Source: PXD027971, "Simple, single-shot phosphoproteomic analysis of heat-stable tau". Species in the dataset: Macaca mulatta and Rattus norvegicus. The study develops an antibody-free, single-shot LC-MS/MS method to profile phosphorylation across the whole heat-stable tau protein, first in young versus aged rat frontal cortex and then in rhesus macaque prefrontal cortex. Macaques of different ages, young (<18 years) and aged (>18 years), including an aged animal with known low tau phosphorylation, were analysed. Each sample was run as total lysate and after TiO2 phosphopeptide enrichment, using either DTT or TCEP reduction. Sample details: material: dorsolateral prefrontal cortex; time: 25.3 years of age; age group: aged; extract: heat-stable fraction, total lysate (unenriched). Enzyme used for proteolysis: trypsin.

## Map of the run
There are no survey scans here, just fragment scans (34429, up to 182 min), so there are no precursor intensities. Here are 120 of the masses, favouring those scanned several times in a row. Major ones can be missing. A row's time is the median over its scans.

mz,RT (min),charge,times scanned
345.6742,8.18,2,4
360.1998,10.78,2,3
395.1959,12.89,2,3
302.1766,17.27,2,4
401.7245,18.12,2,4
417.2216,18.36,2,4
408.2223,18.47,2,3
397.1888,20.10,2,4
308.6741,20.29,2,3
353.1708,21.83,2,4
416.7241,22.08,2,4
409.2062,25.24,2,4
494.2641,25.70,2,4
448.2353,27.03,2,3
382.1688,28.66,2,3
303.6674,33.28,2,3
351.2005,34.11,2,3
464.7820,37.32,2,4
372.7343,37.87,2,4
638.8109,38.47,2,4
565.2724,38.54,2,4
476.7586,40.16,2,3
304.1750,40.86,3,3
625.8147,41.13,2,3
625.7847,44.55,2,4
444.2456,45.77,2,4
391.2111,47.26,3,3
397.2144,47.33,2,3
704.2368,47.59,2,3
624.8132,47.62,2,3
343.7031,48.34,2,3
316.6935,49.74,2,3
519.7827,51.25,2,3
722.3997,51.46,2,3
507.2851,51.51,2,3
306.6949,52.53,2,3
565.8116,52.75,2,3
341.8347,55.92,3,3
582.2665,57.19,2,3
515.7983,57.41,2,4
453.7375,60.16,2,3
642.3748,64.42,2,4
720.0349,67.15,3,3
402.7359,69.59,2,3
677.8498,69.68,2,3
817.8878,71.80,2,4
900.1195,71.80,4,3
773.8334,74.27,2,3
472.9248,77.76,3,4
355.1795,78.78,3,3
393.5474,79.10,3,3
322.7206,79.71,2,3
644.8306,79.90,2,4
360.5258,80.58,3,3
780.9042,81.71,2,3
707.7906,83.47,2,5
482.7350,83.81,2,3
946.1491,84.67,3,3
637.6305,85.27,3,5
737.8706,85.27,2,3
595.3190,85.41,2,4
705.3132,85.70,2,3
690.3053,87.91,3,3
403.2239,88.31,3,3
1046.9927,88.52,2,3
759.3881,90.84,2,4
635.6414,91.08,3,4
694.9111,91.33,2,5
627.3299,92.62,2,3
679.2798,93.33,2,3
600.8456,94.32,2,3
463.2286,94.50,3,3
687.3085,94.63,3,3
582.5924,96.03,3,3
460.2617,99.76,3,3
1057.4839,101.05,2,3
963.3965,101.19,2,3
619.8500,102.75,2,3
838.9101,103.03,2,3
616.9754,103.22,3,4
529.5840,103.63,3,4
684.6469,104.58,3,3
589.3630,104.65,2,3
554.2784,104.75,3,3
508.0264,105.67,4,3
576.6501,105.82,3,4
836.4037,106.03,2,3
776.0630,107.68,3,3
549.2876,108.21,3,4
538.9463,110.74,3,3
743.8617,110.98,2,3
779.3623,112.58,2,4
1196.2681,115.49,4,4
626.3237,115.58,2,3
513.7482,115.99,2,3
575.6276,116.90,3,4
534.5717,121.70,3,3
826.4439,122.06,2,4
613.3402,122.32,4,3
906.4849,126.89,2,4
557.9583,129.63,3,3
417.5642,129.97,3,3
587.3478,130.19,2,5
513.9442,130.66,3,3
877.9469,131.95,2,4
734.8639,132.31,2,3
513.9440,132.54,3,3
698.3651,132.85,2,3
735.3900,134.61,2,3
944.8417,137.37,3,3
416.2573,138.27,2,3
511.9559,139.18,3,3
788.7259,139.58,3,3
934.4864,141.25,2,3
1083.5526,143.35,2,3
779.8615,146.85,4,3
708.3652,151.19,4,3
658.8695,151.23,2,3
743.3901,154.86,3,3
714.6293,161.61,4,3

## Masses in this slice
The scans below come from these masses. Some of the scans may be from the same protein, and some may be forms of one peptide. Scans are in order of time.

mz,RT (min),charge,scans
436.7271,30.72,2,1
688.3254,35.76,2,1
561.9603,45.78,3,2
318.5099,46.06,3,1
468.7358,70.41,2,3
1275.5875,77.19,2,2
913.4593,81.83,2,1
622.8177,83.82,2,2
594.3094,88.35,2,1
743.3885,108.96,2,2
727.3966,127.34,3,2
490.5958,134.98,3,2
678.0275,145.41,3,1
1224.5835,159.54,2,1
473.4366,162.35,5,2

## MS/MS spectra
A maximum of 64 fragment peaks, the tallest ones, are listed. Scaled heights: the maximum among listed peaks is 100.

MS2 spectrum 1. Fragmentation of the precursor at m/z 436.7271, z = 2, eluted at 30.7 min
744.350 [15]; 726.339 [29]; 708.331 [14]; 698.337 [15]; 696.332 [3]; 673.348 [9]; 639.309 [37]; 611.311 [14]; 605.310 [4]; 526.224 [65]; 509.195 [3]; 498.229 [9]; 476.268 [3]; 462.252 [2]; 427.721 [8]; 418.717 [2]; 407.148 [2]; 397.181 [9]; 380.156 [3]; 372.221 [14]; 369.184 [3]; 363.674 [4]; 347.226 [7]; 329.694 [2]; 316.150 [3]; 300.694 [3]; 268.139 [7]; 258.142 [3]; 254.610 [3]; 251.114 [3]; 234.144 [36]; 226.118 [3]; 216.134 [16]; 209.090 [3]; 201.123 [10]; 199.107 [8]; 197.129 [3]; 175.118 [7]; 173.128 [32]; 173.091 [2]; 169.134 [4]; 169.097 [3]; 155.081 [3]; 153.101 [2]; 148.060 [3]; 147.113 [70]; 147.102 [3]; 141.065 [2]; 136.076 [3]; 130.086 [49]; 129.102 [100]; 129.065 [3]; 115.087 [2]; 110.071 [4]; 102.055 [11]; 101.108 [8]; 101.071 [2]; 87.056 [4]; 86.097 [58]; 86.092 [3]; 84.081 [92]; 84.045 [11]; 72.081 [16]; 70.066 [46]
ID: (pyro)-QREELSK, probability 0.99
From: Dematin (DMTN, I0FPW9)
Peak assignments: 84.045 [a1], 84.081 [imm. K-NH3], 86.097 [imm. L/I], 101.071 [imm. Q], 101.108 [imm. K], 102.055 [imm. E], 129.102 [y1-H2O], 130.086 [y1-NH3], 147.113 [y1], 173.128 [int LS-CO], 201.123 [int LS], 216.134 [y2-H2O], 234.144 [y2], 251.114 [b2-NH3], 254.610 [b4-H2O(2+)], 268.139 [b2], 347.226 [y3], 363.674 [b6(2+)], 369.184 [a3], 380.156 [b3-NH3], 397.181 [b3], 427.721 [parent-H2O(2+)], 476.268 [y4], 498.229 [a4], 509.195 [b4-NH3], 526.224 [b4], 605.310 [y5], 611.311 [a5], 639.309 [b5], 708.331 [b6-H2O], 726.339 [b6]

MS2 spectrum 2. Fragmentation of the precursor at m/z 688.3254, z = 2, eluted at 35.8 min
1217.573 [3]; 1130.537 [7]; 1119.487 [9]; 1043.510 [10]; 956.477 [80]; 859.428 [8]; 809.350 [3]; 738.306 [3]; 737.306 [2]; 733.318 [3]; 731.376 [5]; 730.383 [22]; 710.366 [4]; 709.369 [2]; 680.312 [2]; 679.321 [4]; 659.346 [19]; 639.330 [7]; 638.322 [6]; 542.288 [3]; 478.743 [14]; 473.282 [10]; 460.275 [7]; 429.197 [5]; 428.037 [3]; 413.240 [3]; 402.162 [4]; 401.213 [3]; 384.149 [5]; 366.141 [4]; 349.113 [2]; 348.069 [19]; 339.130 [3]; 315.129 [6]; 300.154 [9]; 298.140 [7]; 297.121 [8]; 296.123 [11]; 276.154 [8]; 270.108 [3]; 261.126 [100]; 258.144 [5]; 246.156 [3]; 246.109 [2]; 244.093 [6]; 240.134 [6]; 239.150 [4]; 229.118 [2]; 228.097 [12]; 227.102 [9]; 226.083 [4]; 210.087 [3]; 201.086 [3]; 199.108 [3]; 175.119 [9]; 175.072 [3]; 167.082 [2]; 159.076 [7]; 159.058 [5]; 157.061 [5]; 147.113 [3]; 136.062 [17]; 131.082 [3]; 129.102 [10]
ID: QKGSEENLDEAR, probability 0.90
From: Alpha-adducin (ADD1, G7MFT4)
Peak assignments: 175.119 [y1], 239.150 [b2-H2O], 240.134 [b2-NH3], 246.156 [y2], 401.213 [b4], 679.321 [parent-H2O(2+)], 1119.487 [y10]

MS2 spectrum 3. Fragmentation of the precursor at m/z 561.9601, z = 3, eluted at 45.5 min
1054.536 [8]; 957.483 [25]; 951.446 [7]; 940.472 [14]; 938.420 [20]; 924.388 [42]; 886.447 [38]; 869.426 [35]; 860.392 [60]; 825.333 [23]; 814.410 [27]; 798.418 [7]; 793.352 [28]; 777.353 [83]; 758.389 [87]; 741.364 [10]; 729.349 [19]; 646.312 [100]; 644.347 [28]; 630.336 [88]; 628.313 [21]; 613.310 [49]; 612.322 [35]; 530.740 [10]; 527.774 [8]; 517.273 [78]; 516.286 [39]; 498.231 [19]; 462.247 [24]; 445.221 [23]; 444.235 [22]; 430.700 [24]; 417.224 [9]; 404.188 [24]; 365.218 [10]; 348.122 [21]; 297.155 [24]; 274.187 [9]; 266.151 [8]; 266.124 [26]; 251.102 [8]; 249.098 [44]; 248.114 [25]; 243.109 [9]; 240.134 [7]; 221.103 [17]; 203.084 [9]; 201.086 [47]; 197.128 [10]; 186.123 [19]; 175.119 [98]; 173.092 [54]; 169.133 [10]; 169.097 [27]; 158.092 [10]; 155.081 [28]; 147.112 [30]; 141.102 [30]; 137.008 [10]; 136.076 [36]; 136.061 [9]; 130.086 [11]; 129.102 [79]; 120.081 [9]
ID: QHPVPAPAQNQNQVR, probability 0.99
From: Zyxin (ZYX, H9ZDD0)
Peak assignments: 141.102 [int PA-CO], 158.092 [y1-NH3], 169.097 [int PA], 169.133 [int PV-CO], 175.119 [y1], 197.128 [int PV], 240.134 [int APA], 243.109 [int QN], 248.114 [b2-H2O], 249.098 [b2-NH3], 266.124 [b2], 266.151 [int PAP], 274.187 [y2], 297.155 [int PAQ], 365.218 [int PVPA], 444.235 [b4-H2O], 445.221 [b4-NH3], 462.247 [b4], 516.286 [y4], 527.774 [y9(2+)], 612.322 [b6-H2O], 613.310 [b6-NH3], 630.336 [b6], 644.347 [y5], 741.364 [y6-NH3], 758.389 [y6], 798.418 [b8], 869.426 [y7-NH3], 886.447 [y7], 957.483 [y8], 1054.536 [y9]
Likely co-fragmented peptide: AEM(ox)MELNDR [z=2] - 201.086 [b2], 348.122 [b3], 404.188 [y3], 517.273 [y4], 646.312 [y5], 777.353 [y6], 924.388 [y7]

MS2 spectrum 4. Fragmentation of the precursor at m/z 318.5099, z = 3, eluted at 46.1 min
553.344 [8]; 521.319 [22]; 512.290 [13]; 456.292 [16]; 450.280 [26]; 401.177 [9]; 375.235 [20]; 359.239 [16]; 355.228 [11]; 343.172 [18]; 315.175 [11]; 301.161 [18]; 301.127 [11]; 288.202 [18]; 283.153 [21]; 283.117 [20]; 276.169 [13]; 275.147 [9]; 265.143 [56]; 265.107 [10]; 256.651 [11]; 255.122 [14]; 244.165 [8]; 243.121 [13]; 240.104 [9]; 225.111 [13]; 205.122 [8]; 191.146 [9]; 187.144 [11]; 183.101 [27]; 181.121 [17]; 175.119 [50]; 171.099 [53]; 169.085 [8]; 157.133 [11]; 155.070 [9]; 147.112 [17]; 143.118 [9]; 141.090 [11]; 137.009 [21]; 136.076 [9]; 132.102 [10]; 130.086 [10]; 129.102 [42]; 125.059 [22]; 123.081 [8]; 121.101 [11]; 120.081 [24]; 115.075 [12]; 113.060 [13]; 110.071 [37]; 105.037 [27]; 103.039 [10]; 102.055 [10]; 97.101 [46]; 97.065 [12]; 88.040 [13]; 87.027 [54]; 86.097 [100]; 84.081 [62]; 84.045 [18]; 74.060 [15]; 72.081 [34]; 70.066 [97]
ID: DERPPALR, probability 0.99
From: Dihydropyrimidinase-related protein 1 (CRMP1, A0A5F7ZNS2)
Peak assignments: 70.066 [imm. P], 84.045 [imm. E-H2O], 86.097 [imm. L/I], 88.040 [a1], 102.055 [imm. E], 175.119 [y1], 288.202 [y2], 355.228 [y6(2+)], 359.239 [y3], 401.177 [b3], 456.292 [y4], 553.344 [y5]

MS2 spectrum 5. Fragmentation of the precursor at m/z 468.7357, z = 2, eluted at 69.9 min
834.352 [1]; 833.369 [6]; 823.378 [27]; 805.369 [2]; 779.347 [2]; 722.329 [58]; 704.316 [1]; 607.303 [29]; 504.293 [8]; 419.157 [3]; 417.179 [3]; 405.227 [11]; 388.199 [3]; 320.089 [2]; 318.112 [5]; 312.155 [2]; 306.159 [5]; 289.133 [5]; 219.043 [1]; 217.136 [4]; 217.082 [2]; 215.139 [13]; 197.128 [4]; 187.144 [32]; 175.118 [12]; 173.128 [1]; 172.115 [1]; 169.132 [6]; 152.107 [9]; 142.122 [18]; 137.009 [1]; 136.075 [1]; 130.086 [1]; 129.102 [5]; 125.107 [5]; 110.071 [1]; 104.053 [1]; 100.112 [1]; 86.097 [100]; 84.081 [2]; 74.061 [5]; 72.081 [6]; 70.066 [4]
ID: LTDCVVMR, probability 0.99
From: Heterogeneous nuclear ribonucleoproteins A2/B1 (EGK_13841, G7MLM6) (or a close relative)
Peak assignments: 72.081 [imm. V], 74.061 [imm. T], 86.097 [imm. L/I], 104.053 [imm. M], 175.118 [y1], 187.144 [a2], 197.128 [b2-H2O], 215.139 [b2], 217.082 [int TD], 219.043 [int DC], 289.133 [y2-NH3], 306.159 [y2], 312.155 [b3-H2O], 318.112 [int DCV], 320.089 [int TDC], 388.199 [y3-NH3], 405.227 [y3], 417.179 [int DCVV], 419.157 [int TDCV], 504.293 [y4], 607.303 [y5], 704.316 [y6-H2O], 722.329 [y6], 805.369 [y7-H2O], 823.378 [y7]

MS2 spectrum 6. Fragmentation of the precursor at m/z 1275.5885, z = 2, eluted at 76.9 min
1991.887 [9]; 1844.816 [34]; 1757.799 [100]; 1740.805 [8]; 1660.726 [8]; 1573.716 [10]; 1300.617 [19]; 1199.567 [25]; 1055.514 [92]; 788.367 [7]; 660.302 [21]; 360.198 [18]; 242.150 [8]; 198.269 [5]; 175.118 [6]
ID: LQSTEFSPSGSETGSPGLQNGEGQR, probability 0.99
From: Dematin (DMTN, I0FPW9)
Peak assignments: 175.118 [y1], 242.150 [b2], 360.198 [y3], 660.302 [y6], 788.367 [y7], 1055.514 [y10], 1199.567 [y12], 1300.617 [y13], 1573.716 [y16], 1660.726 [y17], 1757.799 [y18], 1844.816 [y19], 1991.887 [y20]

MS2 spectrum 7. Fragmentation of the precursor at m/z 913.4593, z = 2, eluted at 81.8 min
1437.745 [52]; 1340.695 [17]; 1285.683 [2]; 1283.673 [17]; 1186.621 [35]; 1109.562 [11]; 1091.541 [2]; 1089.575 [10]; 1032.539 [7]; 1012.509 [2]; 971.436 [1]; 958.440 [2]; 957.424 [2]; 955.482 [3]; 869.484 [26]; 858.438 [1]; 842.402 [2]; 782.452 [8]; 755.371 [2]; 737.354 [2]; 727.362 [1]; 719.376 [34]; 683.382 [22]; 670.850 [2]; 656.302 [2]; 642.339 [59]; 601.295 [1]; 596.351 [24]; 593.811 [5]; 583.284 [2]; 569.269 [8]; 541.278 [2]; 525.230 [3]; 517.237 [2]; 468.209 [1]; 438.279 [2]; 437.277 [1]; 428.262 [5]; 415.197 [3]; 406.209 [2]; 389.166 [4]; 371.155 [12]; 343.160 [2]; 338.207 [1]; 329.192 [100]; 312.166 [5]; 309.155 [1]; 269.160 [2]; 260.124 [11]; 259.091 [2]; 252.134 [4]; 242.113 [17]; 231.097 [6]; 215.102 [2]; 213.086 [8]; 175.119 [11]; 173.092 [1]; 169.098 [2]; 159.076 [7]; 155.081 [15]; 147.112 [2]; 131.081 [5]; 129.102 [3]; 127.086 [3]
ID: SATEPGPPGYSVSPAVPGR, probability 0.99
From: Hepatic and glial cell adhesion molecule (HEPACAM, H9ERB4)
Peak assignments: 127.086 [int PG-CO], 131.081 [a2], 155.081 [int PG], 159.076 [b2], 169.098 [int PA], 173.092 [int AT], 175.119 [y1], 213.086 [int TE-H2O], 231.097 [int TE], 242.113 [b3-H2O], 252.134 [int PGP], 260.124 [b3], 309.155 [int GPPG], 312.166 [y3-NH3], 329.192 [y3], 371.155 [b4-H2O], 389.166 [b4], 406.209 [int PGPPG], 415.197 [int PPGY], 428.262 [y4], 468.209 [b5-H2O], 525.230 [b6-H2O], 569.269 [int PGPPGY], 593.811 [y12(2+)], 596.351 [y6], 601.295 [int PPGYSV], 642.339 [y13(2+)], 670.850 [y14(2+)], 683.382 [y7], 719.376 [y15(2+)], 782.452 [y8], 869.484 [y9], 957.424 [b10], 1032.539 [y10], 1089.575 [y11], 1186.621 [y12], 1283.673 [y13], 1340.695 [y14], 1437.745 [y15]

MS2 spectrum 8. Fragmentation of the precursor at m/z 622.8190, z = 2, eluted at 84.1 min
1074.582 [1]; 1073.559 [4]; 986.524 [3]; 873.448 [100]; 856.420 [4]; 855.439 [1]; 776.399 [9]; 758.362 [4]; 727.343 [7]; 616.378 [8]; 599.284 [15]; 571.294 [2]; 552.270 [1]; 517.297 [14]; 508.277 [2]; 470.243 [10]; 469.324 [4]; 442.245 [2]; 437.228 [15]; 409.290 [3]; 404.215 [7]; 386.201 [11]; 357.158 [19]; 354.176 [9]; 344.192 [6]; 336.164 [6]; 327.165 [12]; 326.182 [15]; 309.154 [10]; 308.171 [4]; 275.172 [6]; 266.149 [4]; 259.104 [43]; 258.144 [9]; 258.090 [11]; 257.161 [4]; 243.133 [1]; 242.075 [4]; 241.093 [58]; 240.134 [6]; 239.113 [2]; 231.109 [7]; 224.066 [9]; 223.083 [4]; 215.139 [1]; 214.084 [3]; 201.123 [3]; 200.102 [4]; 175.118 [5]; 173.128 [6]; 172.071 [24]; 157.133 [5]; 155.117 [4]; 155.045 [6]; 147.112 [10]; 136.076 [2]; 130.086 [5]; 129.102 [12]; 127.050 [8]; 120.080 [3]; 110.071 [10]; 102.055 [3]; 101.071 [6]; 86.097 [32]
ID: GNSLPC(cam)VLEQK, probability 0.99
From: Dematin (DMTN, I0FPW9)
Peak assignments: 86.097 [imm. L/I], 101.071 [imm. Q], 102.055 [imm. E], 129.102 [y1-H2O], 130.086 [y1-NH3], 147.112 [y1], 155.045 [b2-NH3], 172.071 [b2], 173.128 [int SL-CO], 201.123 [int SL], 215.139 [int LE-CO], 231.109 [a3], 241.093 [b3-H2O], 242.075 [b3-NH3], 243.133 [int LE], 257.161 [y2-H2O], 258.090 [int PC(cam)], 258.144 [y2-NH3], 259.104 [b3], 275.172 [y2], 354.176 [b4-H2O], 357.158 [int PC(cam)V], 386.201 [y3-H2O], 404.215 [y3], 437.228 [y7(2+)], 470.243 [int LPC(cam)V], 517.297 [y4], 599.284 [int PC(cam)VLE], 727.343 [int PC(cam)VLEQ], 776.399 [y6], 855.439 [y7-H2O], 856.420 [y7-NH3], 873.448 [y7], 986.524 [y8], 1073.559 [y9]

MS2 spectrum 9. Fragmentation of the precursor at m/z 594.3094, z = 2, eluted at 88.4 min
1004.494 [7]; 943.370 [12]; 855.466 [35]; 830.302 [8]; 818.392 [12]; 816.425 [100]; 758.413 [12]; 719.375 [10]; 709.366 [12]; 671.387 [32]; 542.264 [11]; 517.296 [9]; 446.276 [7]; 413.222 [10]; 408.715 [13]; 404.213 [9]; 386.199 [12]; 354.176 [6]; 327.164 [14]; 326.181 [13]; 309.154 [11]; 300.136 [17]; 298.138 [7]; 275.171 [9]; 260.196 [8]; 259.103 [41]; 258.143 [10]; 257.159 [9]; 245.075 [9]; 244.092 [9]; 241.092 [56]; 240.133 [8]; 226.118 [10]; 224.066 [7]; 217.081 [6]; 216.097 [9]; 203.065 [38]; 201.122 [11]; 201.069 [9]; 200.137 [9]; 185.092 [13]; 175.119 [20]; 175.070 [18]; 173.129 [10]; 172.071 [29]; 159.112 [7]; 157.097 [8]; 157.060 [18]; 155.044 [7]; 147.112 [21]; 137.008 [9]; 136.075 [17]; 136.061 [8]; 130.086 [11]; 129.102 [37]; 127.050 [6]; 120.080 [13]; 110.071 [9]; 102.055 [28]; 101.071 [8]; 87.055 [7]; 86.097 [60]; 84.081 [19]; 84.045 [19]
Against scan 8, the neutral mass is about 57.02 Da lighter. Recurring here: that scan's b2, b3, y1, y2, y3 and y4. Shifted by that mass, divided by the ion's charge: that scan's y6 to 719.375, y7 to 816.425, y7(2+) to 408.715.
ID: GNSLPCVLEQK, probability 0.99
From: Dematin (DMTN, I0FPW9)
Peak assignments: 84.045 [imm. E-H2O], 84.081 [imm. K-NH3], 86.097 [imm. L/I], 87.055 [imm. N], 101.071 [imm. Q], 102.055 [imm. E], 129.102 [y1-H2O], 130.086 [y1-NH3], 147.112 [y1], 155.044 [b2-NH3], 172.071 [b2], 241.092 [b3-H2O], 257.159 [y2-H2O], 258.143 [y2-NH3], 259.103 [b3], 275.171 [y2], 300.136 [int PCV], 354.176 [b4-H2O], 386.199 [y3-H2O], 404.213 [y3], 408.715 [y7(2+)], 413.222 [int LPCV], 517.296 [y4], 542.264 [int PCVLE], 719.375 [y6], 816.425 [y7]

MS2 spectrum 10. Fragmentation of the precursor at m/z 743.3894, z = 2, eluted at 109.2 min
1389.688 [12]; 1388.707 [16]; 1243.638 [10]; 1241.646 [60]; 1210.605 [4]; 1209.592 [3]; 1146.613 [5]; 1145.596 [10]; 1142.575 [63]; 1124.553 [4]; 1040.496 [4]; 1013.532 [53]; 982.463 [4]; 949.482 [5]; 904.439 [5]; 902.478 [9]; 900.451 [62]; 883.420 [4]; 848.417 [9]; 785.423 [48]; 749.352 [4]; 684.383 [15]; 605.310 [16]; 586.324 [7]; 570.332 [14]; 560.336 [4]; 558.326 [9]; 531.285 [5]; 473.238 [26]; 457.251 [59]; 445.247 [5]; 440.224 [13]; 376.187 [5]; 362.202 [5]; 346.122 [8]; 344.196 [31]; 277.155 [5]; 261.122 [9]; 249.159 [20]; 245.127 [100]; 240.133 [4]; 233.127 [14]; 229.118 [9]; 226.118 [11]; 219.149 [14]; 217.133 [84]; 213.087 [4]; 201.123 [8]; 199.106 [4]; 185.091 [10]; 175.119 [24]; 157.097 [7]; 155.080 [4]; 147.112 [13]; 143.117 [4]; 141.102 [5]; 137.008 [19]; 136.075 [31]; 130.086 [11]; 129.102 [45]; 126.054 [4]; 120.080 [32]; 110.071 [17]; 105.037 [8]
ID: PFVELDTNLPANR, probability 0.99
From: D-dopachrome decarboxylase (DDT, A0A5F8ALG2)
Peak assignments: 120.080 [imm. F], 175.119 [y1], 201.123 [int VE-CO], 217.133 [a2], 229.118 [int VE], 245.127 [b2], 344.196 [b3], 376.187 [int FVE], 440.224 [y4-NH3], 445.247 [a4], 457.251 [y4], 473.238 [b4], 558.326 [a5], 570.332 [y5], 586.324 [b5], 684.383 [y6], 785.423 [y7], 883.420 [y8-NH3], 900.451 [y8], 1013.532 [y9], 1142.575 [y10], 1241.646 [y11], 1388.707 [y12]

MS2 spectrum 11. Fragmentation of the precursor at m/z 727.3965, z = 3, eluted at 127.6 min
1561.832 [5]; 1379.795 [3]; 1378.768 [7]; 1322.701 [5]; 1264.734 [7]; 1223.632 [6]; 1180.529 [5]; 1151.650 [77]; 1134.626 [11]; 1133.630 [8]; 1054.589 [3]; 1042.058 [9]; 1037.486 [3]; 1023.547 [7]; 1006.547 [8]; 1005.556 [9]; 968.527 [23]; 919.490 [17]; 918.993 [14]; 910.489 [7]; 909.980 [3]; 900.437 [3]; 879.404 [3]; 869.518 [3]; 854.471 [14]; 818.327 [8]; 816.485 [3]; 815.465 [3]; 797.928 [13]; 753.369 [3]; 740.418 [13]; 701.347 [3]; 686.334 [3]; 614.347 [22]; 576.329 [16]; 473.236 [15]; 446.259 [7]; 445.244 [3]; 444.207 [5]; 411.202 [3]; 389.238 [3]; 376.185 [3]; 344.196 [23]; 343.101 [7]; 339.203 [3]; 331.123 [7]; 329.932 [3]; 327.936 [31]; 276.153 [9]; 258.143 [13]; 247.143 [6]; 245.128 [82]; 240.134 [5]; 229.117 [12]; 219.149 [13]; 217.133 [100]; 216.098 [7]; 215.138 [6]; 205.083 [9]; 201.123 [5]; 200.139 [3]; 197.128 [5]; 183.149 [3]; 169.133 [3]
Against scan 10, this peptide measures about 694.40 Da heavier. Recurring here: scan 10's b2, b3 and b4. Shifted by that mass: scan 10's y1 to 869.518 (y8 here), y4 to 1151.650 (y11 here), y5 to 1264.734 (y12 here), y6 to 1378.768 (y13 here).
ID: PFVELDTNLPANRVPAGLEK, probability 0.99
From: D-dopachrome decarboxylase (DDT, A0A5F8ALG2)
Peak assignments: 169.133 [int VP-CO], 197.128 [int VP], 201.123 [int VE-CO], 216.098 [int TN], 217.133 [a2], 219.149 [int FV-CO], 229.117 [int VE], 245.128 [b2], 247.143 [int FV], 258.143 [y2-H2O], 276.153 [y2], 331.123 [int DTN], 339.203 [int PAGL], 344.196 [b3], 376.185 [int FVE], 389.238 [y3], 444.207 [int LDTN], 445.244 [a4], 446.259 [y4], 473.236 [b4], 576.329 [y11(2+)], 614.347 [y6], 701.347 [b6], 740.418 [y14(2+)], 797.928 [y15(2+)], 854.471 [y16(2+)], 869.518 [y8], 909.980 [y17-H2O(2+)], 918.993 [y17(2+)], 919.490 [y17(2+) 13C], 968.527 [y18(2+)], 1042.058 [y19(2+)], 1054.589 [y10], 1133.630 [y11-H2O], 1134.626 [y11-NH3], 1151.650 [y11], 1264.734 [y12], 1378.768 [y13]

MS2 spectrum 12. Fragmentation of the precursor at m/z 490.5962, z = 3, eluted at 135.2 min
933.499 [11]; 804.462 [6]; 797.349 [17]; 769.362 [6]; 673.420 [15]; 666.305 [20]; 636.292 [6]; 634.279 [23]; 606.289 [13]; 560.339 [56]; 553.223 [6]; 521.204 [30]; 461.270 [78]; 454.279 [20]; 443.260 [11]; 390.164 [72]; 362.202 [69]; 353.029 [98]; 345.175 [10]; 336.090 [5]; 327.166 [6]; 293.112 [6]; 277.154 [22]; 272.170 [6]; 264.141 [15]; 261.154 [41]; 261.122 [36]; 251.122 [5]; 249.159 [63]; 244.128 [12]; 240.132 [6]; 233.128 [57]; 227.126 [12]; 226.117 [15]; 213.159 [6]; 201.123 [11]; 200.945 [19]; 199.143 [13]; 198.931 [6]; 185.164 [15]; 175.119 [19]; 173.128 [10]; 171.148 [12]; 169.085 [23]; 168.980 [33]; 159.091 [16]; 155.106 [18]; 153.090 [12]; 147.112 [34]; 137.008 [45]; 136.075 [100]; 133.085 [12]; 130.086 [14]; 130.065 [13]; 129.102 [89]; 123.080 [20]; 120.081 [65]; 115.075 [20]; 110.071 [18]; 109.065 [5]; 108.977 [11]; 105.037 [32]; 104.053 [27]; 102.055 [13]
ID: IYPYEMLVVTNK, probability 0.99
From: Dematin (DMTN, I0FPW9)
Peak assignments: 102.055 [imm. E], 104.053 [imm. M], 129.102 [y1-H2O], 130.086 [y1-NH3], 136.075 [imm. Y], 147.112 [y1], 244.128 [y2-NH3], 249.159 [a2], 261.154 [y2], 277.154 [b2], 345.175 [y3-NH3], 362.202 [y3], 390.164 [int PYE], 443.260 [y4-H2O], 461.270 [y4], 521.204 [int PYEM], 553.223 [int YPYE], 560.339 [y5], 666.305 [b5], 673.420 [y6], 797.349 [b6], 804.462 [y7], 933.499 [y8]

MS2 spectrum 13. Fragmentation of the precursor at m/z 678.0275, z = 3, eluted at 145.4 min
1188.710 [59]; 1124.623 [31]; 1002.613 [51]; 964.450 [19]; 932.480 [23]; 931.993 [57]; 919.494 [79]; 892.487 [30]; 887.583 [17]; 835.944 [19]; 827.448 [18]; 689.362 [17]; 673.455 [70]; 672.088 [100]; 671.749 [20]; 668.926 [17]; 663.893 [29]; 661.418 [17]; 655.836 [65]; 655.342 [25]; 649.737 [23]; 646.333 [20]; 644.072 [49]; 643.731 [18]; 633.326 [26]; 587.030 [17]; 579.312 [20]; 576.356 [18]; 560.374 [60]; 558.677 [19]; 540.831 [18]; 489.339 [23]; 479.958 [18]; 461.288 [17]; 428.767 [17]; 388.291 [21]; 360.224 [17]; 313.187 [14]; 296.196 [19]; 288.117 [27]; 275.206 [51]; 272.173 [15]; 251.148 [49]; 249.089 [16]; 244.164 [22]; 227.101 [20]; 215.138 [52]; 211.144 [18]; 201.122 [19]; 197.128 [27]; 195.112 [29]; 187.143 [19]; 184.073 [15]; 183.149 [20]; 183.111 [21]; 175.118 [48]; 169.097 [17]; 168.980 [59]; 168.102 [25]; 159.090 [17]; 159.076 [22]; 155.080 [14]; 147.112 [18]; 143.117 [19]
ID: no peptide assigned

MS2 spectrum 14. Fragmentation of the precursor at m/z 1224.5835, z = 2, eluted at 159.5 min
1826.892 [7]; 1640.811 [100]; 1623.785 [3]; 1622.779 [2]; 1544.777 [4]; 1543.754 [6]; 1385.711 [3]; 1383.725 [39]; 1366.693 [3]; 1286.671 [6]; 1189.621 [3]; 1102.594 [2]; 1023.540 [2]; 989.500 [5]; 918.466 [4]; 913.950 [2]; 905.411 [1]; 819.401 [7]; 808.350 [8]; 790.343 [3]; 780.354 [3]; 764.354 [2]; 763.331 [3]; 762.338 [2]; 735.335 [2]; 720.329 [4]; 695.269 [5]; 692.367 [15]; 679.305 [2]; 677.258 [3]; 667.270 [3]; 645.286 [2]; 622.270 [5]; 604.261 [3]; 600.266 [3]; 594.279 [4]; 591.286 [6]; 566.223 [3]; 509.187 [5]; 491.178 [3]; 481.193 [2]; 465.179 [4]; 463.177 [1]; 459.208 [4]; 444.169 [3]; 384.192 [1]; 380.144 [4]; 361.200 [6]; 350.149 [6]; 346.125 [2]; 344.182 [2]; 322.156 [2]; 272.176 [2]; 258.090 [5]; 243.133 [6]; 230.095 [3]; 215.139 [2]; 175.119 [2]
ID: IETDYWPC(cam)PPSLAVVETEWR, probability 0.99
From: Dematin (DMTN, I0FPW9)
Peak assignments: 175.119 [y1], 215.139 [a2], 230.095 [int PC(cam)-CO], 243.133 [b2], 258.090 [int PC(cam)], 322.156 [int YW-CO], 344.182 [b3], 346.125 [int ETD], 350.149 [int YW], 361.200 [y2], 380.144 [int TDY], 444.169 [int WPC(cam)], 459.208 [b4], 465.179 [int DYW], 509.187 [int ETDY], 566.223 [int TDYW], 591.286 [y4], 594.279 [a5], 604.261 [b5-H2O], 622.270 [b5], 692.367 [y12(2+)], 720.329 [y5], 780.354 [a6], 790.343 [b6-H2O], 808.350 [b6], 819.401 [y6], 905.411 [b7], 913.950 [y15(2+)], 918.466 [y7], 989.500 [y8], 1102.594 [y9], 1189.621 [y10], 1286.671 [y11], 1366.693 [y12-NH3], 1383.725 [y12], 1543.754 [y13], 1623.785 [y14-NH3], 1640.811 [y14], 1826.892 [y15]

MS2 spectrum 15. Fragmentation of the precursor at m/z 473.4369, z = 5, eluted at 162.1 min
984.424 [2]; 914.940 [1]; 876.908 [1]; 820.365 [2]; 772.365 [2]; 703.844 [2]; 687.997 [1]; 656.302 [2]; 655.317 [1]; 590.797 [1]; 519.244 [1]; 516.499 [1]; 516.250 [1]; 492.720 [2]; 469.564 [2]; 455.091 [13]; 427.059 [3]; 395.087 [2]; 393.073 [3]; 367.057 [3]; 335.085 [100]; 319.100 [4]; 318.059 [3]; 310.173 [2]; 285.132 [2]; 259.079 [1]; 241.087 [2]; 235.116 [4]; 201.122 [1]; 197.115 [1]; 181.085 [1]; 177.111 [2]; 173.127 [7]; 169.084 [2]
ID: TSLPHFHHPETSRPDSNIYK, probability 0.90
From: Dematin (DMTN, I0FPW9)
Peak assignments: 310.173 [y2], 469.564 [y12(3+)], 590.797 [y10(2+)], 655.317 [y11(2+)], 687.997 [y17(3+)], 703.844 [y12(2+)], 772.365 [y13(2+)]

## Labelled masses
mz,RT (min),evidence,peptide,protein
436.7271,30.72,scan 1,(pyro)-QREELSK,DMTN
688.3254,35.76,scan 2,QKGSEENLDEAR,ADD1
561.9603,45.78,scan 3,QHPVPAPAQNQNQVR,ZYX
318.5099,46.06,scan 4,DERPPALR,CRMP1
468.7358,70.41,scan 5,LTDCVVMR,Heterogeneous nuclear ribonucleoproteins A2/B1 (G7MLM6) (or a close relative)
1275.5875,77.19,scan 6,LQSTEFSPSGSETGSPGLQNGEGQR,DMTN
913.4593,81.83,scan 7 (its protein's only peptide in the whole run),SATEPGPPGYSVSPAVPGR,HEPACAM (rests on one peptide)
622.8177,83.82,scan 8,GNSLPC(cam)VLEQK,DMTN
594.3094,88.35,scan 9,GNSLPCVLEQK,DMTN
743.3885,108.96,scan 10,PFVELDTNLPANR,DDT
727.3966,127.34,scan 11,PFVELDTNLPANRVPAGLEK,DDT
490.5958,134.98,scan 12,IYPYEMLVVTNK,DMTN
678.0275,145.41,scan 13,unlabelled,-
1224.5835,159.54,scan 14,IETDYWPC(cam)PPSLAVVETEWR,DMTN
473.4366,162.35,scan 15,TSLPHFHHPETSRPDSNIYK,DMTN

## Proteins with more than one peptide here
- Scans 1, 6, 8, 9, 12, 14 and 15: 6 peptides of Dematin (DMTN, I0FPW9). These scans cover residues 123-142, 187-206, 237-243, 301-325 and 331-353 of its 405 residues.
- Scans 10 and 11: 2 peptides of D-dopachrome decarboxylase (DDT, A0A5F8ALG2). These scans cover residues 53-72 of its 163 residues.